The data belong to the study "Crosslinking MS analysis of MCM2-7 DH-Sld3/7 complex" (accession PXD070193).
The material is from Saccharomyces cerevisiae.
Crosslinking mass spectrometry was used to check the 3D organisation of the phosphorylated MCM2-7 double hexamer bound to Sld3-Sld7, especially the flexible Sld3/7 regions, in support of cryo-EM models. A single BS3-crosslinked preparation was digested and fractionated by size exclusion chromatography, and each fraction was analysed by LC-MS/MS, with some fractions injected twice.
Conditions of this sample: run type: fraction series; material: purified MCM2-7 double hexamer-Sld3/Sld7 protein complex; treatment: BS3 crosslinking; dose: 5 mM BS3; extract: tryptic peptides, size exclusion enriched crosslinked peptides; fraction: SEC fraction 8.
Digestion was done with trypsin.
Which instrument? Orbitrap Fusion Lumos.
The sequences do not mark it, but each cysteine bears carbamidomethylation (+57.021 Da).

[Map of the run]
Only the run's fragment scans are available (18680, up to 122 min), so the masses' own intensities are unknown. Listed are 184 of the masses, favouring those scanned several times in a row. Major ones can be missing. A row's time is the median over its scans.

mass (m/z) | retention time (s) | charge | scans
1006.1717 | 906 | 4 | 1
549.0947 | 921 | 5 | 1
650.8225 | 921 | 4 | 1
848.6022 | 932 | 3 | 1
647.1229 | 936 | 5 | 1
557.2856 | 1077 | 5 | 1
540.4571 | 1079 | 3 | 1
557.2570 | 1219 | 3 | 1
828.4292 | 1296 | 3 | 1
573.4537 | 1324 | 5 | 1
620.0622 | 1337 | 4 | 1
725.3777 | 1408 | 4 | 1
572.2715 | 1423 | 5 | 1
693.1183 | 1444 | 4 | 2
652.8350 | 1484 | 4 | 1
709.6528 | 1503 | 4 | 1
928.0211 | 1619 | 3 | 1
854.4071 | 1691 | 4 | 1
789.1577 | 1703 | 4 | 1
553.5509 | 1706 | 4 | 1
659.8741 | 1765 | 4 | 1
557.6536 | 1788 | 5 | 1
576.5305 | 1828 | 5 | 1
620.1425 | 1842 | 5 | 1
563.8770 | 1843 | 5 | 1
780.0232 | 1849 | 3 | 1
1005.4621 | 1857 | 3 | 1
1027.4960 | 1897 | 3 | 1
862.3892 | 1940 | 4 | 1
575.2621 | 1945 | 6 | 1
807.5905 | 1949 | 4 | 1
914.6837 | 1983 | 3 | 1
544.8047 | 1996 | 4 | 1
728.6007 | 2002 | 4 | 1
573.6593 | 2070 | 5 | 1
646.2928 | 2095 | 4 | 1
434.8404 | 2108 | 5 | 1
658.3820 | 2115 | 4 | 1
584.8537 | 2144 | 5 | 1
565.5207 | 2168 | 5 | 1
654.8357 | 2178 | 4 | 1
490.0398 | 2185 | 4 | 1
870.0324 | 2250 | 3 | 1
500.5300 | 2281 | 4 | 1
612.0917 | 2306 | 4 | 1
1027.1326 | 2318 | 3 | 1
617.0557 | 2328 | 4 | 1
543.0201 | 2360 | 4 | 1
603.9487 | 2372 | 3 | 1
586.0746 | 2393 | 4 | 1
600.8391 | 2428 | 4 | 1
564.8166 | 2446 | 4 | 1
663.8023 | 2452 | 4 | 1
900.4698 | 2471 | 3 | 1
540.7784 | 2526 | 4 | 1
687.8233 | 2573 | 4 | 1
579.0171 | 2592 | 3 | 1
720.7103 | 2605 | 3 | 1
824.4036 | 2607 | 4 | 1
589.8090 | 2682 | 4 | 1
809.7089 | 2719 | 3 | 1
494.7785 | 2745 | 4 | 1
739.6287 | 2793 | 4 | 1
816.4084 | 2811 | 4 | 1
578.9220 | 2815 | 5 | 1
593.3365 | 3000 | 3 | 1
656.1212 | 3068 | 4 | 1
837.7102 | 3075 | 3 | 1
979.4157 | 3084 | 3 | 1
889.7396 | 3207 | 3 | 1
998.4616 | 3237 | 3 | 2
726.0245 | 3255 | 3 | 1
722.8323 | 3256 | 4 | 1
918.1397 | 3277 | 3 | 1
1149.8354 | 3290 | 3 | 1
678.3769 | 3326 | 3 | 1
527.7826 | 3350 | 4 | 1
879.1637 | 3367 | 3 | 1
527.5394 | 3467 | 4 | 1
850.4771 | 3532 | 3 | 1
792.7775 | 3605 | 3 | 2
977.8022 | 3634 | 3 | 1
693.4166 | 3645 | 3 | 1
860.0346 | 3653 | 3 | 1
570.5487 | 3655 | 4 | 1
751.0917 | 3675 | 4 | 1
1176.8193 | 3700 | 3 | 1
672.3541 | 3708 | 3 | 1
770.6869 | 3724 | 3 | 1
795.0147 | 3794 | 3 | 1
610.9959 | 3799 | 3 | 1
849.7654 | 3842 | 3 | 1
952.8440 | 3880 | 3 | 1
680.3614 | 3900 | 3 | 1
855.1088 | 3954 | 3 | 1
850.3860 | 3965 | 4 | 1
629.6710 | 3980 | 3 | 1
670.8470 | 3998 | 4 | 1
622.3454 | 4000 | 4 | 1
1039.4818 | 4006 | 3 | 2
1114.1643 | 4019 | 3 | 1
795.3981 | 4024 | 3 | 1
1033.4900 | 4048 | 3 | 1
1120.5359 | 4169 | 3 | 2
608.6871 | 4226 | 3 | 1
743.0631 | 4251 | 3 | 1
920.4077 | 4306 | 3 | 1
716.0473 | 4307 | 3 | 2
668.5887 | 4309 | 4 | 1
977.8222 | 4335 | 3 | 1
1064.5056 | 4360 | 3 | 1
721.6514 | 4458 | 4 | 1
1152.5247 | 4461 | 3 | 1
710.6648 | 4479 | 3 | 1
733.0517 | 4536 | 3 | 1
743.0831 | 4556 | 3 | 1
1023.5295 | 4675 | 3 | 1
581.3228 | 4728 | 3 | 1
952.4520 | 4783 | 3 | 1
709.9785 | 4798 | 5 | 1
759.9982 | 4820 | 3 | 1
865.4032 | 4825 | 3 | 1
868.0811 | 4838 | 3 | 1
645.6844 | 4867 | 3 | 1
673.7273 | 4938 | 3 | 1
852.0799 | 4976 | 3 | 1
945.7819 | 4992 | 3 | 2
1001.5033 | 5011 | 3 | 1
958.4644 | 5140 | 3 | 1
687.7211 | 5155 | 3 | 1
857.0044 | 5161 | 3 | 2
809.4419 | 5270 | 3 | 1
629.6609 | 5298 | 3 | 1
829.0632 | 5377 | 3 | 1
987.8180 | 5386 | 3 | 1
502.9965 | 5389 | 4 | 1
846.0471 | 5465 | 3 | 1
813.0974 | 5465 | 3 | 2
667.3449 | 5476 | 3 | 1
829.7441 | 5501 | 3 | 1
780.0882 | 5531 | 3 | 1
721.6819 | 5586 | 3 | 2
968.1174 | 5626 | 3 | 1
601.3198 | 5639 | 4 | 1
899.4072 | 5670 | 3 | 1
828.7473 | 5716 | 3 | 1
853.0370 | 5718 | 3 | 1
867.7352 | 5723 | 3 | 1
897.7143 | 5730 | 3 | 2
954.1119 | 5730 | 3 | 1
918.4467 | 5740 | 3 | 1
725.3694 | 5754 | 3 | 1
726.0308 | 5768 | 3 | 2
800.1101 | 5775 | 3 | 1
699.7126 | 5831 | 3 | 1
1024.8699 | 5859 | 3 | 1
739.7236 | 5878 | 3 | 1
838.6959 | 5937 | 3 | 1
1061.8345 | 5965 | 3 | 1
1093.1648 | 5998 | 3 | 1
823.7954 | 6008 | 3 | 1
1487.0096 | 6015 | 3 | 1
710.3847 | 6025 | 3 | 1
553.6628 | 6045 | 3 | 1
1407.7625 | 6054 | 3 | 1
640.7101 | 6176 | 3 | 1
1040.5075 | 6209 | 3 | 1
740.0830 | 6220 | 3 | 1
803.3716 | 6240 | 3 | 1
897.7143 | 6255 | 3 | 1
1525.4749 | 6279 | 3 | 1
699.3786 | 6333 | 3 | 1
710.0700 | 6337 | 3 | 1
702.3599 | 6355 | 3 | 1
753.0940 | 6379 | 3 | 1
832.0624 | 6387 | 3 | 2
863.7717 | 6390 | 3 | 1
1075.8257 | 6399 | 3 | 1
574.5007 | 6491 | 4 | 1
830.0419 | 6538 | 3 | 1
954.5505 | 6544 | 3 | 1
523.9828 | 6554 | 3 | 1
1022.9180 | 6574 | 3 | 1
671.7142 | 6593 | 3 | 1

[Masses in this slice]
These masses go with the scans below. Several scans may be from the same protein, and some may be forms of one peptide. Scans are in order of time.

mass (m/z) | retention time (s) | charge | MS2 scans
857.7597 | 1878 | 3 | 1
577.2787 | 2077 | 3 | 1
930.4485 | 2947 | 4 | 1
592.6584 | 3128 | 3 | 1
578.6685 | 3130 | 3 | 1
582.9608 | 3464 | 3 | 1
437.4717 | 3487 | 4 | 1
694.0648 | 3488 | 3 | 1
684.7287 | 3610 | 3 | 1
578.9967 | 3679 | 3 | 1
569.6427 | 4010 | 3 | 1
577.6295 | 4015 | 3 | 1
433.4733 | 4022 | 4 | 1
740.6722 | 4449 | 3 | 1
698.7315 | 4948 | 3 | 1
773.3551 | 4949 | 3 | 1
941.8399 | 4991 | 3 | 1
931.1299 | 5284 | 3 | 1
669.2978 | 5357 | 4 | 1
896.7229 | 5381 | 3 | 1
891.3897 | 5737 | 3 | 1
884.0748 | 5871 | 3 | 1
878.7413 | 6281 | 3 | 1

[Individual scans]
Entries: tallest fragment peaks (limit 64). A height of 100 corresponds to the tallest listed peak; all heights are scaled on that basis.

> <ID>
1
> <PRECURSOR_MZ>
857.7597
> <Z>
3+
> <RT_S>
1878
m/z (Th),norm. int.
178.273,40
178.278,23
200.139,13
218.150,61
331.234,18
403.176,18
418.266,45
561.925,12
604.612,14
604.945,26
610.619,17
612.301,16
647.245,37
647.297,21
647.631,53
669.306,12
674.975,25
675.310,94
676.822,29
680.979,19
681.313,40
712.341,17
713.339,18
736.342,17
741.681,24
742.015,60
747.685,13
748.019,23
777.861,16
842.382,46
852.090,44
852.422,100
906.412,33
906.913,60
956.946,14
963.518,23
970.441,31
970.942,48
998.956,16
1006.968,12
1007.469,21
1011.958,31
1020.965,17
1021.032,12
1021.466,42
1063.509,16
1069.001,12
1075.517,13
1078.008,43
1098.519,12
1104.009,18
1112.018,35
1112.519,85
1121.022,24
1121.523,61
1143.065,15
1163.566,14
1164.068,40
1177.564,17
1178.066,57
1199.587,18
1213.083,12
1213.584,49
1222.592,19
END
Top hit: MRDEDRVAIHEAMEQQTISIAK (confident)
Protein: Minichromosome maintenance protein 5 (MCM5, P29496)
What each peak is: 218.150 -> y2, 331.234 -> y3, 418.266 -> y4, 403.176 -> b3, 647.245 -> b5, 612.301 -> b10++, 676.822 -> b11++, 712.341 -> b12++, 777.861 -> b13++, 842.382 -> b14++, 906.412 -> b15++, 970.441 -> b16++, 1020.965 -> b17++, 1121.022 -> b19++, 1177.564 -> b20++, 1213.083 -> b21++, 200.139 -> y2-H2O, 1011.958 -> b17-H2O++, 1069.001 -> b18-NH3++, 1112.018 -> b19-H2O++, 1112.519 -> b19-NH3++, 852.090 -> precursor-NH3+++, 852.422 -> precursor-NH3+++ 13C, 906.913 -> b15++ 13C, 970.942 -> b16++ 13C, 1121.523 -> b19++ 13C

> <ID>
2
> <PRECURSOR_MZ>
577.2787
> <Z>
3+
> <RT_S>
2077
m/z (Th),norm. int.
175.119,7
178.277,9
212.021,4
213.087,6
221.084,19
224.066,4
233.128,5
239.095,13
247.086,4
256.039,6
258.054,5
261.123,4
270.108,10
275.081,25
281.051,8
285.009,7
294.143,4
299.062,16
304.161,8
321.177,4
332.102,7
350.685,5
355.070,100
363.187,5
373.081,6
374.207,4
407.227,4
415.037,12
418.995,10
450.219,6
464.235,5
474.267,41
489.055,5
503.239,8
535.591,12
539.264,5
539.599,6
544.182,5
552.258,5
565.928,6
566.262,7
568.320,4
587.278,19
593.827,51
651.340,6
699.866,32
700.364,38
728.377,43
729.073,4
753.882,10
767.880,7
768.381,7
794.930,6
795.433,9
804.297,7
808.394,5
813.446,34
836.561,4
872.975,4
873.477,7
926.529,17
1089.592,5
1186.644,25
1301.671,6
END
Top hit: NCGPDPYIIIHESSK (confident)
Protein: Minichromosome maintenance protein 5 (MCM5, P29496)
What each peak is: 321.177 -> y3, 450.219 -> y4, 587.278 -> y5, 294.143 -> y5++, 700.364 -> y6, 350.685 -> y6++, 813.446 -> y7, 407.227 -> y7++, 926.529 -> y8, 1089.592 -> y9, 1186.644 -> y10, 593.827 -> y10++, 1301.671 -> y11, 651.340 -> y11++, 699.866 -> y12++, 728.377 -> y13++, 808.394 -> y14++, 539.264 -> y14+++, 275.081 -> b2, 332.102 -> b3, 544.182 -> b5, 804.297 -> b7, 795.433 -> y7-H2O, 258.054 -> b2-NH3, 247.086 -> a2, 213.087 -> int. PD, 233.128 -> int. PY-CO, 261.123 -> int. PY, 270.108 -> int. GPD, 374.207 -> int. PYI, 539.599 -> y14+++ 13C

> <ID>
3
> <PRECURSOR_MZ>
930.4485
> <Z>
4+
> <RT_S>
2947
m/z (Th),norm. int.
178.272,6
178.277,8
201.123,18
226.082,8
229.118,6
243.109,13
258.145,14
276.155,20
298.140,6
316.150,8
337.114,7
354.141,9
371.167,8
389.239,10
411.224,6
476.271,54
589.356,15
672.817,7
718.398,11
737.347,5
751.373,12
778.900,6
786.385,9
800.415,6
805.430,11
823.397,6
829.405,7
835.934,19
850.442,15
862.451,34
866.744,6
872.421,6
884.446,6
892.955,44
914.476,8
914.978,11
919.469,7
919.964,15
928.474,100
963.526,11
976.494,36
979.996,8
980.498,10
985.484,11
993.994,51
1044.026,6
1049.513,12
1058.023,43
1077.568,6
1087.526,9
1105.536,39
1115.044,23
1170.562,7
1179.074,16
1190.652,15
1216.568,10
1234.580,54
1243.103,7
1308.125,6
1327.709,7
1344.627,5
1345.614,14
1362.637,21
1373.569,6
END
Top hit: DISIANHVINIHTGNANAMQNQQEENGSEISIEK (confident)
Protein: Minichromosome maintenance protein 5 (MCM5, P29496)
What each peak is: 276.155 -> y2, 389.239 -> y3, 476.271 -> y4, 589.356 -> y5, 718.398 -> y6, 805.430 -> y7, 862.451 -> y8, 976.494 -> y9, 1105.536 -> y10, 1234.580 -> y11, 1362.637 -> y12, 229.118 -> b2, 316.150 -> b3, 751.373 -> b7, 850.442 -> b8, 963.526 -> b9, 1077.568 -> b10, 1190.652 -> b11, 1327.709 -> b12, 800.415 -> b15++, 835.934 -> b16++, 892.955 -> b17++, 928.474 -> b18++, 993.994 -> b19++, 1058.023 -> b20++, 1115.044 -> b21++, 1179.074 -> b22++, 786.385 -> b22+++, 1243.103 -> b23++, 258.145 -> y2-H2O, 1087.526 -> y10-H2O, 1216.568 -> y11-H2O, 1344.627 -> y12-H2O, 1345.614 -> y12-NH3, 672.817 -> y12-H2O++, 298.140 -> b3-H2O, 411.224 -> b4-H2O, 884.446 -> b17-NH3++, 919.469 -> b18-H2O++, 919.964 -> b18-NH3++, 985.484 -> b19-NH3++, 1049.513 -> b20-NH3++, 1170.562 -> b22-NH3++, 201.123 -> a2, 243.109 -> int. QN, 371.167 -> int. QNQ

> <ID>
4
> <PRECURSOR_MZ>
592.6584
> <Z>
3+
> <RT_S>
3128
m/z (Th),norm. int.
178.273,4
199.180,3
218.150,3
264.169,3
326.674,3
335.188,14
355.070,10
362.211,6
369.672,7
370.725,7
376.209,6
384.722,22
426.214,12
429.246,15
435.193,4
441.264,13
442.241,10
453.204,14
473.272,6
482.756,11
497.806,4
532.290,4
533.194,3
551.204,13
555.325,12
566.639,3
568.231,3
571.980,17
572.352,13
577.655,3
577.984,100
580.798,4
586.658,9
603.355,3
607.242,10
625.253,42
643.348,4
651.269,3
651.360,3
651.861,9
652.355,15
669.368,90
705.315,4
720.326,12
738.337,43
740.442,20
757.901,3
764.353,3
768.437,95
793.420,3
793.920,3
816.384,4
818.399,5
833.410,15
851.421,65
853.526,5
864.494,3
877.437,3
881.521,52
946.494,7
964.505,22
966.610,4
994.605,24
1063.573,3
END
Top hit: LRGDINVLLLGDPGTAK with an aluminium ion in place of three protons (+23.958 Da) (unlocalised) (possible); else IRGDINVLLLGDPGTAK with an aluminium ion in place of three protons (+23.958 Da); the site is not settled (possible)
These differ only by I and L, which have the same mass.
Protein: Minichromosome maintenance protein 5 (MCM5, P29496) (or a close relative)
What each peak is for the first candidate: 218.150 -> y2, 473.272 -> y5, 442.241 -> b4, 555.325 -> b5, 669.368 -> b6, 335.188 -> b6++, 768.437 -> b7, 384.722 -> b7++, 881.521 -> b8, 441.264 -> b8++, 994.605 -> b9, 497.806 -> b9++, 652.355 -> b12++, 651.269 -> y7-H2O, 764.353 -> y8-H2O, 877.437 -> y9-H2O, 651.360 -> b6-H2O, 326.674 -> b6-NH3++, 376.209 -> b7-NH3++, 864.494 -> b8-NH3, 643.348 -> b12-H2O++, 740.442 -> a7, 853.526 -> a8, 966.610 -> a9, 586.658 -> precursor-H2O+++

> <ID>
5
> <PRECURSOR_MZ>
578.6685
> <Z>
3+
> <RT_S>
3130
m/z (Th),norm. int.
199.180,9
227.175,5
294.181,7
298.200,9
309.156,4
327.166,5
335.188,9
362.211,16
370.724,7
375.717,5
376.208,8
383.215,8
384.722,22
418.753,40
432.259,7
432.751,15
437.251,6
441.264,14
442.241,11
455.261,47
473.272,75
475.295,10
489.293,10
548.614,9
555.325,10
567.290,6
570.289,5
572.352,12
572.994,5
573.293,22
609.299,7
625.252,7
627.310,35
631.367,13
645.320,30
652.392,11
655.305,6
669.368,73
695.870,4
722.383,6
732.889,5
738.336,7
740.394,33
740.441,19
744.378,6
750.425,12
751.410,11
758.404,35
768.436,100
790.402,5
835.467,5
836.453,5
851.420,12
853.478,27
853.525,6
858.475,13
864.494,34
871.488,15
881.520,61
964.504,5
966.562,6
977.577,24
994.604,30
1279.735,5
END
Top hit: LRGDINVLLLGDPGT[Dehydrated]AK (possible); else LRGDINVLLLGD[Dehydrated]PGTAK (unlikely); else IRGDINVLLLGD[Dehydrated]PGTAK (unlikely)
Protein: Minichromosome maintenance protein 5 (MCM5, P29496) (or a close relative)
What each peak is for the first candidate: 455.261 -> y5, 570.289 -> y6, 627.310 -> y7, 740.394 -> y8, 853.478 -> y9, 966.562 -> y10, 442.241 -> b4, 555.325 -> b5, 669.368 -> b6, 335.188 -> b6++, 768.436 -> b7, 384.722 -> b7++, 881.520 -> b8, 441.264 -> b8++, 994.604 -> b9, 1279.735 -> b12, 437.251 -> y5-H2O, 609.299 -> y7-H2O, 722.383 -> y8-H2O, 835.467 -> y9-H2O, 836.453 -> y9-NH3, 750.425 -> b7-H2O, 751.410 -> b7-NH3, 375.717 -> b7-H2O++, 376.208 -> b7-NH3++, 864.494 -> b8-NH3, 432.259 -> b8-H2O++, 432.751 -> b8-NH3++, 977.577 -> b9-NH3, 489.293 -> b9-NH3++, 631.367 -> b12-H2O++, 740.441 -> a7, 853.525 -> a8, 572.994 -> precursor-NH3+++, 199.180 -> int. LL-CO, 227.175 -> int. LL, 309.156 -> int. PGT[Dehydrated]A

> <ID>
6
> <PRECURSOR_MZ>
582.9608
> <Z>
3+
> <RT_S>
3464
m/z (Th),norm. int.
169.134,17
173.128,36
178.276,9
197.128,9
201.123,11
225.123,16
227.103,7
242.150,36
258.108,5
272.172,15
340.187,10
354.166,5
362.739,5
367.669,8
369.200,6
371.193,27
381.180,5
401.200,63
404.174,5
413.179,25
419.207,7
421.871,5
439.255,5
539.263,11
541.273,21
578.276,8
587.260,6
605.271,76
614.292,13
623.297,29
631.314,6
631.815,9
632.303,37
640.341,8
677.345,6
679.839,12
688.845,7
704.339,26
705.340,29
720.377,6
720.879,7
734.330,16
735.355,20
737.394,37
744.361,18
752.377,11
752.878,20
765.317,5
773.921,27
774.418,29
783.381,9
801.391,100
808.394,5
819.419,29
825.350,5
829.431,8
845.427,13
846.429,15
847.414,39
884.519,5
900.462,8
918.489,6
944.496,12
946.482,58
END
Top hit: LQEIPELVPVGEM[Oxidation]PR and an aluminium ion in place of three protons (+23.958 Da), position not fixed by the fragments (probable)
Protein: Minichromosome maintenance protein 5 (MCM5, P29496)
What each peak is: 272.172 -> y2, 419.207 -> y3, 605.271 -> y5, 704.339 -> y6, 801.391 -> y7, 401.200 -> y7++, 900.462 -> y8, 632.303 -> y11++, 688.845 -> y12++, 242.150 -> b2, 371.193 -> b3, 734.330 -> b6, 847.414 -> b7, 946.482 -> b8, 541.273 -> y5-CH4SO, 587.260 -> y5-H2O, 640.341 -> y6-CH4SO, 737.394 -> y7-CH4SO, 783.381 -> y7-H2O, 369.200 -> y7-CH4SO++, 623.297 -> y11-H2O++, 679.839 -> y12-H2O++, 744.361 -> y13-H2O++, 808.394 -> y14-H2O++, 225.123 -> b2-NH3, 354.166 -> b3-NH3, 819.419 -> a7, 918.489 -> a8, 169.134 -> int. VP-CO, 197.128 -> int. VP, 258.108 -> int. QE, 340.187 -> int. EIP

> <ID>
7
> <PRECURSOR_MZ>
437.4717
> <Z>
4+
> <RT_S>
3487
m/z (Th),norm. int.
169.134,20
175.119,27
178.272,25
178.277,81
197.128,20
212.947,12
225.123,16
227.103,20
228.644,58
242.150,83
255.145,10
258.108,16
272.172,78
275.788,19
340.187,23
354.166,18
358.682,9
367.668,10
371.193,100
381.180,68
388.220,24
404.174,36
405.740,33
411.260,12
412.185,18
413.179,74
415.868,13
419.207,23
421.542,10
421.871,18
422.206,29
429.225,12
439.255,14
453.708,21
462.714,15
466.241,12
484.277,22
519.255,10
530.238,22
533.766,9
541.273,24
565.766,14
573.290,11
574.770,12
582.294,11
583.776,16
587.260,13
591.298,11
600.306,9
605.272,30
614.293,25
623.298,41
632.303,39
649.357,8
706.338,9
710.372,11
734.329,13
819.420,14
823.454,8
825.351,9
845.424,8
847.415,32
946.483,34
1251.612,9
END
Same neutral mass as scan 6, in a different charge state and at about the same time. A modification may sit on another residue here, which would move the fragments between the two sites. Recurring here: that scan's b2, b3, y2, y3 and y11++.
Top hit: LQEIPELVPVGEM[Oxidation]PR + an aluminium ion in place of three protons (+23.958 Da) (site open) (probable)
Protein: Minichromosome maintenance protein 5 (MCM5, P29496)
What each peak is: 175.119 -> y1, 272.172 -> y2, 419.207 -> y3, 825.351 -> y7, 413.179 -> y7++, 462.714 -> y8++, 519.255 -> y9++, 583.776 -> y10++, 632.303 -> y11++, 242.150 -> b2, 371.193 -> b3, 484.277 -> b4, 710.372 -> b6, 823.454 -> b7, 255.145 -> y2-NH3, 381.180 -> y7-CH4SO++, 404.174 -> y7-H2O++, 453.708 -> y8-H2O++, 574.770 -> y10-H2O++, 600.306 -> y11-CH4SO++, 623.298 -> y11-H2O++, 225.123 -> b2-NH3, 354.166 -> b3-NH3, 169.134 -> int. VP-CO, 197.128 -> int. VP, 227.103 -> int. PE, 258.108 -> int. QE, 340.187 -> int. EIP, 439.255 -> int. PELV

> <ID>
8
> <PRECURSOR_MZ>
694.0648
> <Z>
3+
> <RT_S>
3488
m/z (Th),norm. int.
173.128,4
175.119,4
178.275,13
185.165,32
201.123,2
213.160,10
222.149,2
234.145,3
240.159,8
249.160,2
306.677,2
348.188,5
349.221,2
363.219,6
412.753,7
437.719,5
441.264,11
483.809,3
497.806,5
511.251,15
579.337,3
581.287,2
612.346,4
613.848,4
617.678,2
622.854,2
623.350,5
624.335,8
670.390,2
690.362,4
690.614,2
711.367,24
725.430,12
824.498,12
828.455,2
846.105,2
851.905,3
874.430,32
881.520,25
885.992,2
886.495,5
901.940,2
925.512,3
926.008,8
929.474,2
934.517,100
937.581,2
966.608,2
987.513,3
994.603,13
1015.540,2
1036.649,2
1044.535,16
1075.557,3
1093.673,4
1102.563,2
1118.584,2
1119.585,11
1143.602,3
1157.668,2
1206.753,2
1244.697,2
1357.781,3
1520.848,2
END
Top hit: VIPGTRVTIVGIYSIYNSK (confident)
Protein: Minichromosome maintenance protein 5 (MCM5, P29496)
What each peak is: 234.145 -> y2, 348.188 -> y3, 511.251 -> y4, 624.335 -> y5, 711.367 -> y6, 874.430 -> y7, 437.719 -> y7++, 987.513 -> y8, 1044.535 -> y9, 1143.602 -> y10, 885.992 -> y16++, 934.517 -> y17++, 623.350 -> y17+++, 213.160 -> b2, 824.498 -> b8, 412.753 -> b8++, 937.581 -> b9, 1036.649 -> b10, 1093.673 -> b11, 1206.753 -> b12, 925.512 -> y17-H2O++, 926.008 -> y17-NH3++, 349.221 -> b4-H2O, 185.165 -> a2, 173.128 -> int. VT-CO, 201.123 -> int. VT, 612.346 -> int. PGTRVT

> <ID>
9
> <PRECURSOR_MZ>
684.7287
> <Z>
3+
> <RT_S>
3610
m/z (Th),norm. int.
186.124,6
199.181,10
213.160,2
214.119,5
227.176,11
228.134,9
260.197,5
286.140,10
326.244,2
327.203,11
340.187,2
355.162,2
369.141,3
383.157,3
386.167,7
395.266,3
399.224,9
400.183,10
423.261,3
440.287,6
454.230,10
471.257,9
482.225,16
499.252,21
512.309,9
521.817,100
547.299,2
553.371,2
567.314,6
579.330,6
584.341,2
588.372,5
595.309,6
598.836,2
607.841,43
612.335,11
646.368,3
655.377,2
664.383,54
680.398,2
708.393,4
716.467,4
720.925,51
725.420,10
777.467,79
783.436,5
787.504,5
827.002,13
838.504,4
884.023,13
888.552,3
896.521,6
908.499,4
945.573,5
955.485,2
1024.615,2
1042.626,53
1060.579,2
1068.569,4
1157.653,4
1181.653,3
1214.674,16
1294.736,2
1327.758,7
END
Top hit: GDINVLLLGDPGTAKSQILK (possible); else GDINVLLLGDPGTAKSQLLK (possible)
These differ only by I and L, which have the same mass.
Protein: Minichromosome maintenance protein 5 (MCM5, P29496) (or a close relative)
What each peak is for the first candidate: 260.197 -> y2, 588.372 -> y5, 716.467 -> y6, 787.504 -> y7, 888.552 -> y8, 945.573 -> y9, 1042.626 -> y10, 521.817 -> y10++, 1157.653 -> y11, 579.330 -> y11++, 1214.674 -> y12, 607.841 -> y12++, 1327.758 -> y13, 664.383 -> y13++, 720.925 -> y14++, 777.467 -> y15++, 827.002 -> y16++, 884.023 -> y17++, 286.140 -> b3, 400.183 -> b4, 499.252 -> b5, 612.335 -> b6, 725.420 -> b7, 838.504 -> b8, 1024.615 -> y10-H2O, 598.836 -> y12-H2O++, 655.377 -> y13-H2O++, 383.157 -> b4-NH3, 482.225 -> b5-NH3, 595.309 -> b6-NH3, 708.393 -> b7-NH3, 471.257 -> a5, 584.341 -> a6, 186.124 -> int. NV-CO, 199.181 -> int. LL-CO, 213.160 -> int. VL, 214.119 -> int. NV, 227.176 -> int. LL, 228.134 -> int. IN, 326.244 -> int. VLL, 327.203 -> int. INV, 399.224 -> int. LLGD, 440.287 -> int. INVL

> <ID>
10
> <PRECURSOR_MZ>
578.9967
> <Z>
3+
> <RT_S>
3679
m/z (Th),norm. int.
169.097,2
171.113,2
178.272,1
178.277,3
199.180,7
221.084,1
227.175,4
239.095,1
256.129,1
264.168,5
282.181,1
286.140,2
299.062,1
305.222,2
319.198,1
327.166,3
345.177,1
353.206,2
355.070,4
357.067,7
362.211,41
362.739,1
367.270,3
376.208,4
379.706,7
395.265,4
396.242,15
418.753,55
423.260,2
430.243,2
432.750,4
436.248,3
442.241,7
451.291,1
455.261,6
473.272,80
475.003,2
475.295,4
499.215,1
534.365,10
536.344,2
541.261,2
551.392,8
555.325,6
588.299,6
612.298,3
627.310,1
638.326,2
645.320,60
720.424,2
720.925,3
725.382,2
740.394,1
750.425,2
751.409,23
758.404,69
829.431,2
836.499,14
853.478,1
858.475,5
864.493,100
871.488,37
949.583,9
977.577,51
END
Top hit: LRGDIN[Ammonia-loss]VLLLGDPGTAK (unlikely); else IRGDIN[Ammonia-loss]VLLLGDPGTAK (unlikely)
These differ only by I and L, which have the same mass.
Protein: Minichromosome maintenance protein 5 (MCM5, P29496) (or a close relative), if the peptide is right
What each peak is for the first candidate: 319.198 -> y3, 473.272 -> y5, 588.299 -> y6, 645.320 -> y7, 758.404 -> y8, 379.706 -> y8++, 871.488 -> y9, 436.248 -> y9++, 442.241 -> b4, 555.325 -> b5, 751.409 -> b7, 376.208 -> b7++, 864.493 -> b8, 432.750 -> b8++, 977.577 -> b9, 455.261 -> y5-H2O, 286.140 -> y6-NH3++, 627.310 -> y7-H2O, 740.394 -> y8-H2O, 853.478 -> y9-H2O, 836.499 -> a8, 949.583 -> a9, 171.113 -> int. LG, 199.180 -> int. LL-CO, 227.175 -> int. LL, 256.129 -> int. PGT, 327.166 -> int. PGTA, 423.260 -> int. IN[Ammonia-loss]VL

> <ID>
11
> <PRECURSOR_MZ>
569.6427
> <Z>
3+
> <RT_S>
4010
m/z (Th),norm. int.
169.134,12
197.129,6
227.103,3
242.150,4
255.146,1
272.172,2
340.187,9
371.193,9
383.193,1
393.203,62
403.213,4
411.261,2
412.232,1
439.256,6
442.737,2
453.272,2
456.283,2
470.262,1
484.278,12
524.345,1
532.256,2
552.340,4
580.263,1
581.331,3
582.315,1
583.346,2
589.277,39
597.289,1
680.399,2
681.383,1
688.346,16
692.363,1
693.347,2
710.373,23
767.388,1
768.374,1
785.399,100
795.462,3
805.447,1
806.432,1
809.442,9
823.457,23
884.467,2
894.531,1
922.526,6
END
Relative to scan 7, the neutral mass is about 39.95 Da lighter. The peaks in common include that scan's b2, b3, b4, b6, b7 and y2. Shifted by that mass, divided by the ion's charge: that scan's y7 to 785.399, y7++ to 393.203, y8++ to 442.737.
Top hit: LQEIPELVPVGEMPR (confident)
Protein: Minichromosome maintenance protein 5 (MCM5, P29496)
What each peak is: 272.172 -> y2, 403.213 -> y3, 532.256 -> y4, 589.277 -> y5, 688.346 -> y6, 785.399 -> y7, 393.203 -> y7++, 884.467 -> y8, 442.737 -> y8++, 242.150 -> b2, 371.193 -> b3, 484.278 -> b4, 581.331 -> b5, 710.373 -> b6, 823.457 -> b7, 922.526 -> b8, 255.146 -> y2-NH3, 767.388 -> y7-H2O, 768.374 -> y7-NH3, 692.363 -> b6-H2O, 693.347 -> b6-NH3, 805.447 -> b7-H2O, 806.432 -> b7-NH3, 456.283 -> a4, 795.462 -> a7, 894.531 -> a8, 169.134 -> int. VP-CO, 197.129 -> int. VP, 227.103 -> int. PE, 340.187 -> int. EIP, 383.193 -> int. PVGE, 439.256 -> int. PELV, 453.272 -> int. IPEL

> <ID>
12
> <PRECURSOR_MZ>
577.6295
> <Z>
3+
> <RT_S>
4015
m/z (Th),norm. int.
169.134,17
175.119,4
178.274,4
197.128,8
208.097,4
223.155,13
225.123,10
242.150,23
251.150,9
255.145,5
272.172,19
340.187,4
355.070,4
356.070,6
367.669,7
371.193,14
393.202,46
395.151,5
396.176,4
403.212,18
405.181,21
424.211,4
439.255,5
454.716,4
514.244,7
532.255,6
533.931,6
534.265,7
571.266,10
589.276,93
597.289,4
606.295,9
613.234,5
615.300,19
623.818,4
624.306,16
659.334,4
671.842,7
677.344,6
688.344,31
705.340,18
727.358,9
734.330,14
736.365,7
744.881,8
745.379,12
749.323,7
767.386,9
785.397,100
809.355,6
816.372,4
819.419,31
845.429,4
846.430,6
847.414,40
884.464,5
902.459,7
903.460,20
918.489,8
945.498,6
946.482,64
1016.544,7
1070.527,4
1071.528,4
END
Relative to scan 7, this peptide measures about 15.99 Da lighter. Shared peaks include scan 7's b2, b3, y1 and y2. Moved by the same mass, divided by the ion's charge: that scan's y3 to 403.212, y11++ to 624.306.
Top hit: LQEIPELVPVGEMPR + an aluminium ion in place of three protons (+23.958 Da) (site open) (probable)
Protein: Minichromosome maintenance protein 5 (MCM5, P29496)
What each peak is: 175.119 -> y1, 272.172 -> y2, 403.212 -> y3, 532.255 -> y4, 589.276 -> y5, 688.344 -> y6, 785.397 -> y7, 393.202 -> y7++, 884.464 -> y8, 624.306 -> y11++, 242.150 -> b2, 371.193 -> b3, 734.330 -> b6, 847.414 -> b7, 946.482 -> b8, 255.145 -> y2-NH3, 514.244 -> y4-H2O, 571.266 -> y5-H2O, 767.386 -> y7-H2O, 615.300 -> y11-H2O++, 671.842 -> y12-H2O++, 736.365 -> y13-H2O++, 225.123 -> b2-NH3, 819.419 -> a7, 918.489 -> a8, 169.134 -> int. VP-CO, 197.128 -> int. VP, 340.187 -> int. EIP, 659.334 -> int. PE[Cation:Al]LVPV

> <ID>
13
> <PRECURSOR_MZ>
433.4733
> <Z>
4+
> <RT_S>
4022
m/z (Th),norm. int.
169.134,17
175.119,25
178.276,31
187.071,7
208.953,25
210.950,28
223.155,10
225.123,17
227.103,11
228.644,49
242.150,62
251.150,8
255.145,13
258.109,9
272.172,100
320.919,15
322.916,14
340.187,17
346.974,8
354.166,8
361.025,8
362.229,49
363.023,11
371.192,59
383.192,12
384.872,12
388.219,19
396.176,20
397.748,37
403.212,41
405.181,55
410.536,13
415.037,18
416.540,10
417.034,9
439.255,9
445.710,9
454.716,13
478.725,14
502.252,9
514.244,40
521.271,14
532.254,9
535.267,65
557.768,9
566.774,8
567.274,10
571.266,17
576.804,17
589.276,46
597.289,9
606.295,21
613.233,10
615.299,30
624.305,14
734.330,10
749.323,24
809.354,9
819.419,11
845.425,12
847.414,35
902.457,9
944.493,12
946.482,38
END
Same neutral mass as scan 12, at another charge and at about the same time. The peaks in common include scan 12's b7, b8, y1, y2, y3, y4, y5 and y11++.
Top hit: LQEIPELVPVGEMPR and an aluminium ion in place of three protons (+23.958 Da), position not fixed by the fragments (probable)
Protein: Minichromosome maintenance protein 5 (MCM5, P29496)
What each peak is: 175.119 -> y1, 272.172 -> y2, 403.212 -> y3, 532.254 -> y4, 589.276 -> y5, 624.305 -> y11++, 242.150 -> b2, 371.192 -> b3, 734.330 -> b6, 847.414 -> b7, 946.482 -> b8, 255.145 -> y2-NH3, 514.244 -> y4-H2O, 571.266 -> y5-H2O, 566.774 -> y10-H2O++, 615.299 -> y11-H2O++, 225.123 -> b2-NH3, 354.166 -> b3-NH3, 819.419 -> a7, 187.071 -> int. GE, 258.109 -> int. QE, 340.187 -> int. EIP, 383.192 -> int. PVGE, 567.274 -> y10-H2O++ 13C

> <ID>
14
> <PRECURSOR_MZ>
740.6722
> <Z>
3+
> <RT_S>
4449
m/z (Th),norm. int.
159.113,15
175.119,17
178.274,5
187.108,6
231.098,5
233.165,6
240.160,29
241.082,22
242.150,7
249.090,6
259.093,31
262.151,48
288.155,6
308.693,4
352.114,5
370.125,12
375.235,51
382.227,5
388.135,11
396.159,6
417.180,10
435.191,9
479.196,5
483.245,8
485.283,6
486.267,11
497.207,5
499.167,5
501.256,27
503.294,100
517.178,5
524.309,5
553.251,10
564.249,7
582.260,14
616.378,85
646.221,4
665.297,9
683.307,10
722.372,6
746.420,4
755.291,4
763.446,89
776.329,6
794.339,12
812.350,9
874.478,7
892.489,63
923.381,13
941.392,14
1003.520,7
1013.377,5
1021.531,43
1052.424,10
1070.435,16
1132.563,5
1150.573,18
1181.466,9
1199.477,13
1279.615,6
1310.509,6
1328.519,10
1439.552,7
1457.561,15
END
Top hit: SVTM[Oxidation]FTEEEEEEFLQLSR (confident)
Protein: Minichromosome maintenance protein 5 (MCM5, P29496)
What each peak is: 175.119 -> y1, 262.151 -> y2, 375.235 -> y3, 503.294 -> y4, 616.378 -> y5, 308.693 -> y5++, 763.446 -> y6, 382.227 -> y6++, 892.489 -> y7, 1021.531 -> y8, 1150.573 -> y9, 1279.615 -> y10, 187.108 -> b2, 288.155 -> b3, 435.191 -> b4, 582.260 -> b5, 683.307 -> b6, 812.350 -> b7, 941.392 -> b8, 1070.435 -> b9, 1199.477 -> b10, 1328.519 -> b11, 1457.561 -> b12, 485.283 -> y4-H2O, 486.267 -> y4-NH3, 746.420 -> y6-NH3, 874.478 -> y7-H2O, 1003.520 -> y8-H2O, 1132.563 -> y9-H2O, 417.180 -> b4-H2O, 564.249 -> b5-H2O, 665.297 -> b6-H2O, 794.339 -> b7-H2O, 923.381 -> b8-H2O, 1052.424 -> b9-H2O, 1181.466 -> b10-H2O, 1310.509 -> b11-H2O, 1439.552 -> b12-H2O, 159.113 -> a2, 231.098 -> int. TE, 241.082 -> int. EE-H2O, 242.150 -> int. LQ, 249.090 -> int. TM[Oxidation], 259.093 -> int. EE, 370.125 -> int. EEE-H2O, 388.135 -> int. EEE, 396.159 -> int. TM[Oxidation]F, 497.207 -> int. TM[Oxidation]FT, 517.178 -> int. EEEE

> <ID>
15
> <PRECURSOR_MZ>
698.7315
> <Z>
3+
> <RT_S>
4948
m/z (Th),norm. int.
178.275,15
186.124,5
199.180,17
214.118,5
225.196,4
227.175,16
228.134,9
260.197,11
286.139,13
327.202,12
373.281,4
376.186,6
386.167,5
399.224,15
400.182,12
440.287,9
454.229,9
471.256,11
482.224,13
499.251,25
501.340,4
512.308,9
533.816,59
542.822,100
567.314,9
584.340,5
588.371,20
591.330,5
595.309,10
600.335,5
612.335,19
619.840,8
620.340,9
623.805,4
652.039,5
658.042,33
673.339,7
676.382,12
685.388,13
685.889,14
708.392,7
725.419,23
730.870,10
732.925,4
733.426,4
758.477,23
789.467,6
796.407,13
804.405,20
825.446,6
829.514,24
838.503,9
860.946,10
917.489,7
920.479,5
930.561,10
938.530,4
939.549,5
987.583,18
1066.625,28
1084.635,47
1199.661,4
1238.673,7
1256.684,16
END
Top hit: GDINVLLLGDPGTAK[Acetyl]SQILK (possible); else GDINVLLLGDPGTAK[Acetyl]SQLLK (possible)
These differ only by I and L, which have the same mass.
Protein: Minichromosome maintenance protein 5 (MCM5, P29496) (or a close relative)
What each peak is for the first candidate: 260.197 -> y2, 373.281 -> y3, 501.340 -> y4, 588.371 -> y5, 758.477 -> y6, 829.514 -> y7, 930.561 -> y8, 987.583 -> y9, 1084.635 -> y10, 542.822 -> y10++, 1199.661 -> y11, 600.335 -> y11++, 1256.684 -> y12, 685.388 -> y13++, 286.139 -> b3, 400.182 -> b4, 499.251 -> b5, 612.335 -> b6, 725.419 -> b7, 838.503 -> b8, 1066.625 -> y10-H2O, 533.816 -> y10-H2O++, 591.330 -> y11-H2O++, 1238.673 -> y12-H2O, 619.840 -> y12-H2O++, 676.382 -> y13-H2O++, 732.925 -> y14-H2O++, 789.467 -> y15-H2O++, 482.224 -> b5-NH3, 595.309 -> b6-NH3, 708.392 -> b7-NH3, 471.256 -> a5, 584.340 -> a6, 186.124 -> int. NV-CO, 199.180 -> int. LL-CO, 214.118 -> int. NV, 227.175 -> int. LL, 228.134 -> int. IN, 327.202 -> int. INV, 399.224 -> int. LLGD, 440.287 -> int. INVL, 620.340 -> y12-H2O++ 13C, 685.889 -> y13++ 13C, 733.426 -> y14-H2O++ 13C

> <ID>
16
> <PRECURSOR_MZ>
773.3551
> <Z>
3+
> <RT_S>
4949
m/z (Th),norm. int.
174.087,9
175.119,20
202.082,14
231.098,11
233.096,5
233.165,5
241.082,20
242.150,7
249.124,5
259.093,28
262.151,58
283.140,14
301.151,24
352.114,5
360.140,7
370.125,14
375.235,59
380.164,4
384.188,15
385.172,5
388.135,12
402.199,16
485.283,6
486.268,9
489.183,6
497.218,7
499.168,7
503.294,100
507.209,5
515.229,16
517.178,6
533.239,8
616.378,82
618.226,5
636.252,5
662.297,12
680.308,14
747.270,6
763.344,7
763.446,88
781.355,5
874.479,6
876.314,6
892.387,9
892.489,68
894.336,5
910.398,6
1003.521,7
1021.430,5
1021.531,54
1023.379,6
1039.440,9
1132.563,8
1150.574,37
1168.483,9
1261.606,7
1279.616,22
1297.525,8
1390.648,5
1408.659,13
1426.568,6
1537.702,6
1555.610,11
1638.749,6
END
Relative to scan 14, the neutral mass is about 98.05 Da heavier. Recurring here: that scan's y3, y4, y5, y6, y7, y8, y9 and y10. Shifted by that mass: scan 14's b4 to 533.239 (b5 here), b5 to 680.308 (b6 here), b6 to 781.355 (b7 here), b7 to 910.398 (b8 here), b8 to 1039.440 (b9 here).
Top hit: NSVTMFTEEEEEEFLQLSR (confident)
Protein: Minichromosome maintenance protein 5 (MCM5, P29496)
What each peak is: 175.119 -> y1, 262.151 -> y2, 375.235 -> y3, 503.294 -> y4, 616.378 -> y5, 763.446 -> y6, 892.489 -> y7, 1021.531 -> y8, 1150.574 -> y9, 1279.616 -> y10, 1408.659 -> y11, 1537.702 -> y12, 1638.749 -> y13, 202.082 -> b2, 301.151 -> b3, 402.199 -> b4, 533.239 -> b5, 680.308 -> b6, 781.355 -> b7, 910.398 -> b8, 1039.440 -> b9, 1168.483 -> b10, 1297.525 -> b11, 1426.568 -> b12, 1555.610 -> b13, 485.283 -> y4-H2O, 486.268 -> y4-NH3, 874.479 -> y7-H2O, 1003.521 -> y8-H2O, 1132.563 -> y9-H2O, 1261.606 -> y10-H2O, 1390.648 -> y11-H2O, 283.140 -> b3-H2O, 384.188 -> b4-H2O, 385.172 -> b4-NH3, 515.229 -> b5-H2O, 662.297 -> b6-H2O, 763.344 -> b7-H2O, 892.387 -> b8-H2O, 1021.430 -> b9-H2O, 174.087 -> a2, 231.098 -> int. TE, 233.096 -> int. TM, 241.082 -> int. EE-H2O, 242.150 -> int. LQ, 249.124 -> int. FT, 259.093 -> int. EE, 360.140 -> int. TEE, 370.125 -> int. EEE-H2O, 380.164 -> int. TMF, 388.135 -> int. EEE, 489.183 -> int. TEEE, 507.209 -> int. FTEE, 517.178 -> int. EEEE

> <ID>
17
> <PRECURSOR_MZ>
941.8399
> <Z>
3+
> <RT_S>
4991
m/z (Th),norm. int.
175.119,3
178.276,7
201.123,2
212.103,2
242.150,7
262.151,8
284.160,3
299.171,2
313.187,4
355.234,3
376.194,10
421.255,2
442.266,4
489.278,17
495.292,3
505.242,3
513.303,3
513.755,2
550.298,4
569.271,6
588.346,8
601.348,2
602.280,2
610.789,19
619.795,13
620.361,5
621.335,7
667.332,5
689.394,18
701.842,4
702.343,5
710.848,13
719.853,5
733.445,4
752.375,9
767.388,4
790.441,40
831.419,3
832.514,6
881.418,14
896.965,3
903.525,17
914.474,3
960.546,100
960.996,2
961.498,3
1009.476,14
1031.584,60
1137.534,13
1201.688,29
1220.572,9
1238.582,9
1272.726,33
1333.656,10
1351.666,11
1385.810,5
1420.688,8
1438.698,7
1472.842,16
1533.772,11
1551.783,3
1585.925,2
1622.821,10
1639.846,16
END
Top hit: VAIHEAMEQQTISIAK[Acetyl]AGITTVLNSR (probable)
Protein: Minichromosome maintenance protein 5 (MCM5, P29496)
What each peak is: 175.119 -> y1, 262.151 -> y2, 376.194 -> y3, 489.278 -> y4, 588.346 -> y5, 689.394 -> y6, 790.441 -> y7, 903.525 -> y8, 960.546 -> y9, 1031.584 -> y10, 1201.688 -> y11, 601.348 -> y11++, 1272.726 -> y12, 1385.810 -> y13, 1472.842 -> y14, 1585.925 -> y15, 421.255 -> b4, 550.298 -> b5, 621.335 -> b6, 752.375 -> b7, 881.418 -> b8, 1009.476 -> b9, 505.242 -> b9++, 1137.534 -> b10, 569.271 -> b10++, 1238.582 -> b11, 619.795 -> b11++, 1351.666 -> b12, 1438.698 -> b13, 719.853 -> b13++, 1551.783 -> b14, 1622.821 -> b15, 896.965 -> b16++, 960.996 -> b18++, 1220.572 -> b11-H2O, 610.789 -> b11-H2O++, 1333.656 -> b12-H2O, 667.332 -> b12-H2O++, 1420.688 -> b13-H2O, 710.848 -> b13-H2O++, 1533.772 -> b14-H2O, 767.388 -> b14-H2O++, 201.123 -> int. IS, 242.150 -> int. AK[Acetyl], 299.171 -> int. K[Acetyl]AG, 313.187 -> int. AK[Acetyl]A, 355.234 -> int. IAK[Acetyl], 442.266 -> int. SIAK[Acetyl], 961.498 -> b18++ 13C

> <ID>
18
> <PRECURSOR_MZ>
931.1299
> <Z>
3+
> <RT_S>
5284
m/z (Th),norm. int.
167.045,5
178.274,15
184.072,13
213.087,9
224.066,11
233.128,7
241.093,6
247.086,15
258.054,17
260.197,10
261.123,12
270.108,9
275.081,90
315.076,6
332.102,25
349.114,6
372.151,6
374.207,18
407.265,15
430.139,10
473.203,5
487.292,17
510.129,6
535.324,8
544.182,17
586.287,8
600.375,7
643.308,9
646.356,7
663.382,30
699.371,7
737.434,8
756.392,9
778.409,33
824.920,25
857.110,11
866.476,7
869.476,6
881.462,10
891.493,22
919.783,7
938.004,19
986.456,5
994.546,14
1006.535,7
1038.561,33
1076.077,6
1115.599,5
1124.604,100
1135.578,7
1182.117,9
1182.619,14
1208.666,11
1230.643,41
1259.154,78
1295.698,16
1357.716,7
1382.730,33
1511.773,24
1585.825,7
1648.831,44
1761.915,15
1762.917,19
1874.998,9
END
Against scan 2, the neutral mass is about 1061.55 Da heavier. Recurring here: that scan's b2, b3 and b5. Shifted by that mass, divided by the ion's charge: scan 2's y3 to 1382.730 (y11 here), y4 to 1511.773 (y12 here), y5 to 1648.831 (y13 here), y5++ to 824.920 (y13++ here), y6 to 1761.915 (y14 here).
Top hit: NCGPDPYIIIHESSK[Acetyl]FIDQQFLK (probable)
Protein: Minichromosome maintenance protein 5 (MCM5, P29496)
What each peak is: 260.197 -> y2, 407.265 -> y3, 535.324 -> y4, 663.382 -> y5, 778.409 -> y6, 891.493 -> y7, 1038.561 -> y8, 1208.666 -> y9, 1295.698 -> y10, 1382.730 -> y11, 1511.773 -> y12, 756.392 -> y12++, 1648.831 -> y13, 824.920 -> y13++, 1761.915 -> y14, 881.462 -> y14++, 1874.998 -> y15, 938.004 -> y15++, 994.546 -> y16++, 1076.077 -> y17++, 1124.604 -> y18++, 1182.117 -> y19++, 1230.643 -> y20++, 1259.154 -> y21++, 275.081 -> b2, 332.102 -> b3, 544.182 -> b5, 646.356 -> y5-NH3, 1115.599 -> y18-H2O++, 258.054 -> b2-NH3, 315.076 -> b3-NH3, 247.086 -> a2, 213.087 -> int. PD, 233.128 -> int. PY-CO, 261.123 -> int. PY, 270.108 -> int. GPD, 372.151 -> int. DQQ, 374.207 -> int. PYI, 430.139 -> int. CGPD, 473.203 -> int. PDPY, 487.292 -> int. PYII, 586.287 -> int. PDPYI, 600.375 -> int. PYIII, 699.371 -> int. PDPYII, 737.434 -> int. PYIIIH, 1182.619 -> y19++ 13C, 1762.917 -> y14 13C

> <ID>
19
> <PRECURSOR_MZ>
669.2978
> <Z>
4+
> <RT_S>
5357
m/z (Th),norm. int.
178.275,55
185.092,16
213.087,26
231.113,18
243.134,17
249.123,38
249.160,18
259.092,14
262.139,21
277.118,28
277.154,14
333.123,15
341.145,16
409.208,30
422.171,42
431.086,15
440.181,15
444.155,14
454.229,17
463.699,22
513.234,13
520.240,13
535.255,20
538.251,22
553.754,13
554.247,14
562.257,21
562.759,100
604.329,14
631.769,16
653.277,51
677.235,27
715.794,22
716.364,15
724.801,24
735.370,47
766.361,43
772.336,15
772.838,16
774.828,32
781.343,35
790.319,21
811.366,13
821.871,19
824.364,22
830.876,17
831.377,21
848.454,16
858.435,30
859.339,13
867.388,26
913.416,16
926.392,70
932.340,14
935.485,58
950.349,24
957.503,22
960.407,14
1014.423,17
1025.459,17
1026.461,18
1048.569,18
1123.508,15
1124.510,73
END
Top hit: unknown

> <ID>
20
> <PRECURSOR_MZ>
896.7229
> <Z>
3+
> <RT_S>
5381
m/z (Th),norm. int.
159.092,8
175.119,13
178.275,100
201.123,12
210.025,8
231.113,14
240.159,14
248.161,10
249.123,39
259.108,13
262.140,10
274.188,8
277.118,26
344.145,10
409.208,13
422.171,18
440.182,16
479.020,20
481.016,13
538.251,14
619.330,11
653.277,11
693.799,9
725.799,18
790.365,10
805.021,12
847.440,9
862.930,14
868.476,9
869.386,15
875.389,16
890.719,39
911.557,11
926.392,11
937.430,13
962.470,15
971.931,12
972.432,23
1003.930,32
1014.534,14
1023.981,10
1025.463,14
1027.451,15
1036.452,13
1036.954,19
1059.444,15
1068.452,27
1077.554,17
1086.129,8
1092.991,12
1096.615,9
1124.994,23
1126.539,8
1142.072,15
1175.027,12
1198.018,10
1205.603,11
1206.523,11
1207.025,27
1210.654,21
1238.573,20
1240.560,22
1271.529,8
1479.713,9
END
Top hit: EFYLEGGAM[Oxidation]VLADGGVVCIDEFDK with a calcium ion in place of two protons (+37.947 Da); the site is not settled (possible)
Protein: Minichromosome maintenance protein 5 (MCM5, P29496), if the peptide is right
What each peak is: 262.140 -> y2, 409.208 -> y3, 538.251 -> y4, 653.277 -> y5, 926.392 -> y7, 1025.463 -> y8, 1238.573 -> y11, 1003.930 -> y19++, 1068.452 -> y20++, 1124.994 -> y21++, 1206.523 -> y22++, 277.118 -> b2, 440.182 -> b3, 971.931 -> y19-CH4SO++, 1036.452 -> y20-CH4SO++, 1059.444 -> y20-H2O++, 1092.991 -> y21-CH4SO++, 1198.018 -> y22-NH3++, 259.108 -> b2-H2O, 422.171 -> b3-H2O, 249.123 -> a2, 875.389 -> precursor-CH4SO+++, 890.719 -> precursor-H2O+++, 972.432 -> y19-CH4SO++ 13C, 1036.954 -> y20-CH4SO++ 13C, 1207.025 -> y22++ 13C

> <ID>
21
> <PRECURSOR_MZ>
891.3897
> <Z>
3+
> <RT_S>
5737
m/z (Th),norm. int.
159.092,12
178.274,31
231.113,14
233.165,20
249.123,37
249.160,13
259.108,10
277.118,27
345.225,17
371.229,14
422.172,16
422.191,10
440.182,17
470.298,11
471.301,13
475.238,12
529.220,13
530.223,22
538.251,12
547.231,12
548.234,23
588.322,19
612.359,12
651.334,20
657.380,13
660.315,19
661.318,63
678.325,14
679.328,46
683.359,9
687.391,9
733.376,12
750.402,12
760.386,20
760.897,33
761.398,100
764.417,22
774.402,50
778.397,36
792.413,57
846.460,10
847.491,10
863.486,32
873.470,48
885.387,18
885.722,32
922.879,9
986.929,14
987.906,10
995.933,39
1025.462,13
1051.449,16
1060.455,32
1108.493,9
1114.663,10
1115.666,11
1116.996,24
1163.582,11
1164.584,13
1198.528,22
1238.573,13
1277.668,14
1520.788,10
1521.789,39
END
Top hit: EFYLEGGAMVLADGGVVCIDEFDK with a calcium ion in place of two protons (+37.947 Da) (unlocalised) (possible)
Protein: Minichromosome maintenance protein 5 (MCM5, P29496), if the peptide is right
What each peak is: 538.251 -> y4, 1025.462 -> y8, 1238.573 -> y11, 995.933 -> y19++, 1060.455 -> y20++, 1116.996 -> y21++, 1198.528 -> y22++, 277.118 -> b2, 440.182 -> b3, 986.929 -> y19-H2O++, 1051.449 -> y20-H2O++, 1108.493 -> y21-NH3++, 259.108 -> b2-H2O, 422.172 -> b3-H2O, 249.123 -> a2, 885.387 -> precursor-H2O+++, 885.722 -> precursor-NH3+++

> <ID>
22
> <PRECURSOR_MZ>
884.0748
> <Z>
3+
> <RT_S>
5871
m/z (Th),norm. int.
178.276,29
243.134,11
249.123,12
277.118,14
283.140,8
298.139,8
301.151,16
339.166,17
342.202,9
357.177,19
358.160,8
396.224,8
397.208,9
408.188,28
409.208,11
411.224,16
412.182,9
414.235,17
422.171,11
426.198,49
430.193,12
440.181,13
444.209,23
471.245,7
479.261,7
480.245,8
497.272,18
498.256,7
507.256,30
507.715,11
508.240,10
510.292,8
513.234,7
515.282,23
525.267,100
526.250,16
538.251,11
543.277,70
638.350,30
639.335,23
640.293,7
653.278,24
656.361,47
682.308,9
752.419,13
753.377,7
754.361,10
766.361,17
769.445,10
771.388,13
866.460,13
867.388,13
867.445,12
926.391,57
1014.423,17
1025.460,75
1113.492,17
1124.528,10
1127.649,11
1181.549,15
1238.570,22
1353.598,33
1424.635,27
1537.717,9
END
Top hit: EFYLEGGAM[Oxidation]VLADGGVVCIDEFDK (confident)
Protein: Minichromosome maintenance protein 5 (MCM5, P29496)
What each peak is: 409.208 -> y3, 538.251 -> y4, 653.278 -> y5, 766.361 -> y6, 926.391 -> y7, 1025.460 -> y8, 513.234 -> y8++, 1124.528 -> y9, 1181.549 -> y10, 1238.570 -> y11, 1353.598 -> y12, 1424.635 -> y13, 1537.717 -> y14, 277.118 -> b2, 440.181 -> b3, 682.308 -> b5, 867.388 -> b8, 1014.423 -> b9, 1113.492 -> b10, 422.171 -> b3-H2O, 249.123 -> a2, 412.182 -> a3, 357.177 -> int. LEGG, 358.160 -> int. IDE

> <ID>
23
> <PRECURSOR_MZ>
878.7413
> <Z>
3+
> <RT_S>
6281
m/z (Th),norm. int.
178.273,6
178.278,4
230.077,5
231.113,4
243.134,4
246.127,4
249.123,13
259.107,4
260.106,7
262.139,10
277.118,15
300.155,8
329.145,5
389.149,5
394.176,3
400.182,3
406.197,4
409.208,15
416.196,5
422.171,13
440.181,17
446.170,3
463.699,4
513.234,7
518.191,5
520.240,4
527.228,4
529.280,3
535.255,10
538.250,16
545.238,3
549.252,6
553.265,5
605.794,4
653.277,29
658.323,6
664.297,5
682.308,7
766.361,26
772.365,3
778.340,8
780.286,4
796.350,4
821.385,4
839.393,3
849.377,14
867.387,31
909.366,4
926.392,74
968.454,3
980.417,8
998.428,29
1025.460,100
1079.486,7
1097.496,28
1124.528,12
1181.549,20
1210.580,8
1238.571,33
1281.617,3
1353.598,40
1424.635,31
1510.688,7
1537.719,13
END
Compared with scan 22, this peptide measures about 16.00 Da lighter. The peaks in common include that scan's y8, y8++, y9, y10, y11, y12, y13 and y14. Moved by the same mass: that scan's b9 to 998.428, b10 to 1097.496.
Top hit: EFYLEGGAMVLADGGVVCIDEFDK (confident)
Protein: Minichromosome maintenance protein 5 (MCM5, P29496)
What each peak is: 262.139 -> y2, 409.208 -> y3, 538.250 -> y4, 653.277 -> y5, 766.361 -> y6, 926.392 -> y7, 463.699 -> y7++, 1025.460 -> y8, 513.234 -> y8++, 1124.528 -> y9, 1181.549 -> y10, 1238.571 -> y11, 1353.598 -> y12, 1424.635 -> y13, 1537.719 -> y14, 277.118 -> b2, 440.181 -> b3, 553.265 -> b4, 682.308 -> b5, 796.350 -> b7, 867.387 -> b8, 998.428 -> b9, 1097.496 -> b10, 1210.580 -> b11, 1281.617 -> b12, 1510.688 -> b15, 520.240 -> y4-H2O, 909.366 -> y7-NH3, 259.107 -> b2-H2O, 422.171 -> b3-H2O, 535.255 -> b4-H2O, 664.297 -> b5-H2O, 778.340 -> b7-H2O, 849.377 -> b8-H2O, 980.417 -> b9-H2O, 1079.486 -> b10-H2O, 249.123 -> a2, 839.393 -> a8, 230.077 -> int. DGG, 243.134 -> int. LE, 260.106 -> int. VC, 300.155 -> int. LEG, 329.145 -> int. DGGV, 389.149 -> int. CID, 406.197 -> int. YLE, 416.196 -> int. GVVC, 518.191 -> int. CIDE

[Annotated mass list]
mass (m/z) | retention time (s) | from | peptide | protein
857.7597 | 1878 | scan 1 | MRDEDRVAIHEAMEQQTISIAK | MCM5
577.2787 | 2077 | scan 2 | NCGPDPYIIIHESSK | MCM5
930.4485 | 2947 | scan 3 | DISIANHVINIHTGNANAMQNQQEENGSEISIEK | MCM5
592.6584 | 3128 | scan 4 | LRGDINVLLLGDPGTAK and an aluminium ion in place of three protons (+23.958 Da), position not fixed by the fragments (I or L uncertain) | MCM5 (or a close relative)
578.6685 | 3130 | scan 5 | LRGDINVLLLGDPGT[Dehydrated]AK (site uncertain) | MCM5 (or a close relative)
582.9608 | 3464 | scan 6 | LQEIPELVPVGEM[Oxidation]PR plus an aluminium ion in place of three protons (+23.958 Da), site not determined | MCM5
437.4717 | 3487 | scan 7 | LQEIPELVPVGEM[Oxidation]PR plus an aluminium ion in place of three protons (+23.958 Da), site not determined | MCM5
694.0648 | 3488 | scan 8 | VIPGTRVTIVGIYSIYNSK | MCM5
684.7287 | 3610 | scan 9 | GDINVLLLGDPGTAKSQILK (I or L uncertain) | MCM5 (or a close relative)
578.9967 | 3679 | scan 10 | LRGDIN[Ammonia-loss]VLLLGDPGTAK (only a guess) | MCM5 (or a close relative), if the peptide is right
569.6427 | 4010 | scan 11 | LQEIPELVPVGEMPR | MCM5
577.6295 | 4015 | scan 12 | LQEIPELVPVGEMPR, carrying an aluminium ion in place of three protons (+23.958 Da) at an undetermined site | MCM5
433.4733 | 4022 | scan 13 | LQEIPELVPVGEMPR with an aluminium ion in place of three protons (+23.958 Da); the site is not settled | MCM5
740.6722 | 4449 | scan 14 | SVTM[Oxidation]FTEEEEEEFLQLSR | MCM5
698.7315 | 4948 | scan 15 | GDINVLLLGDPGTAK[Acetyl]SQILK (I or L uncertain) | MCM5 (or a close relative)
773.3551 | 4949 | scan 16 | NSVTMFTEEEEEEFLQLSR | MCM5
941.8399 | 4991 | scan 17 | VAIHEAMEQQTISIAK[Acetyl]AGITTVLNSR | MCM5
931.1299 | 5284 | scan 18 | NCGPDPYIIIHESSK[Acetyl]FIDQQFLK | MCM5
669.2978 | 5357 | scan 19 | no label | -
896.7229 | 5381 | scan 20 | EFYLEGGAM[Oxidation]VLADGGVVCIDEFDK + a calcium ion in place of two protons (+37.947 Da) (site open) (only a guess) | MCM5, if the peptide is right
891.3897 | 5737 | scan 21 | EFYLEGGAMVLADGGVVCIDEFDK plus a calcium ion in place of two protons (+37.947 Da), site not determined (only a guess) | MCM5, if the peptide is right
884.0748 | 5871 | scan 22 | EFYLEGGAM[Oxidation]VLADGGVVCIDEFDK | MCM5
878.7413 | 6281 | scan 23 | EFYLEGGAMVLADGGVVCIDEFDK | MCM5

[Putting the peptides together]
- Scans 1, 2, 3, 4, 5, 6, 7, 8, 9, 11, 12, 13, 14, 15, 16, 17, 18, 22 and 23: 12 peptides of Minichromosome maintenance protein 5 (MCM5, P29496). These scans cover residues 235-272, 286-304, 344-362, 406-427, 461-516 and 565-598 of its 775 residues. 2 of the peptides could also come from a close relative. Scans 10, 20 and 21 may belong here too.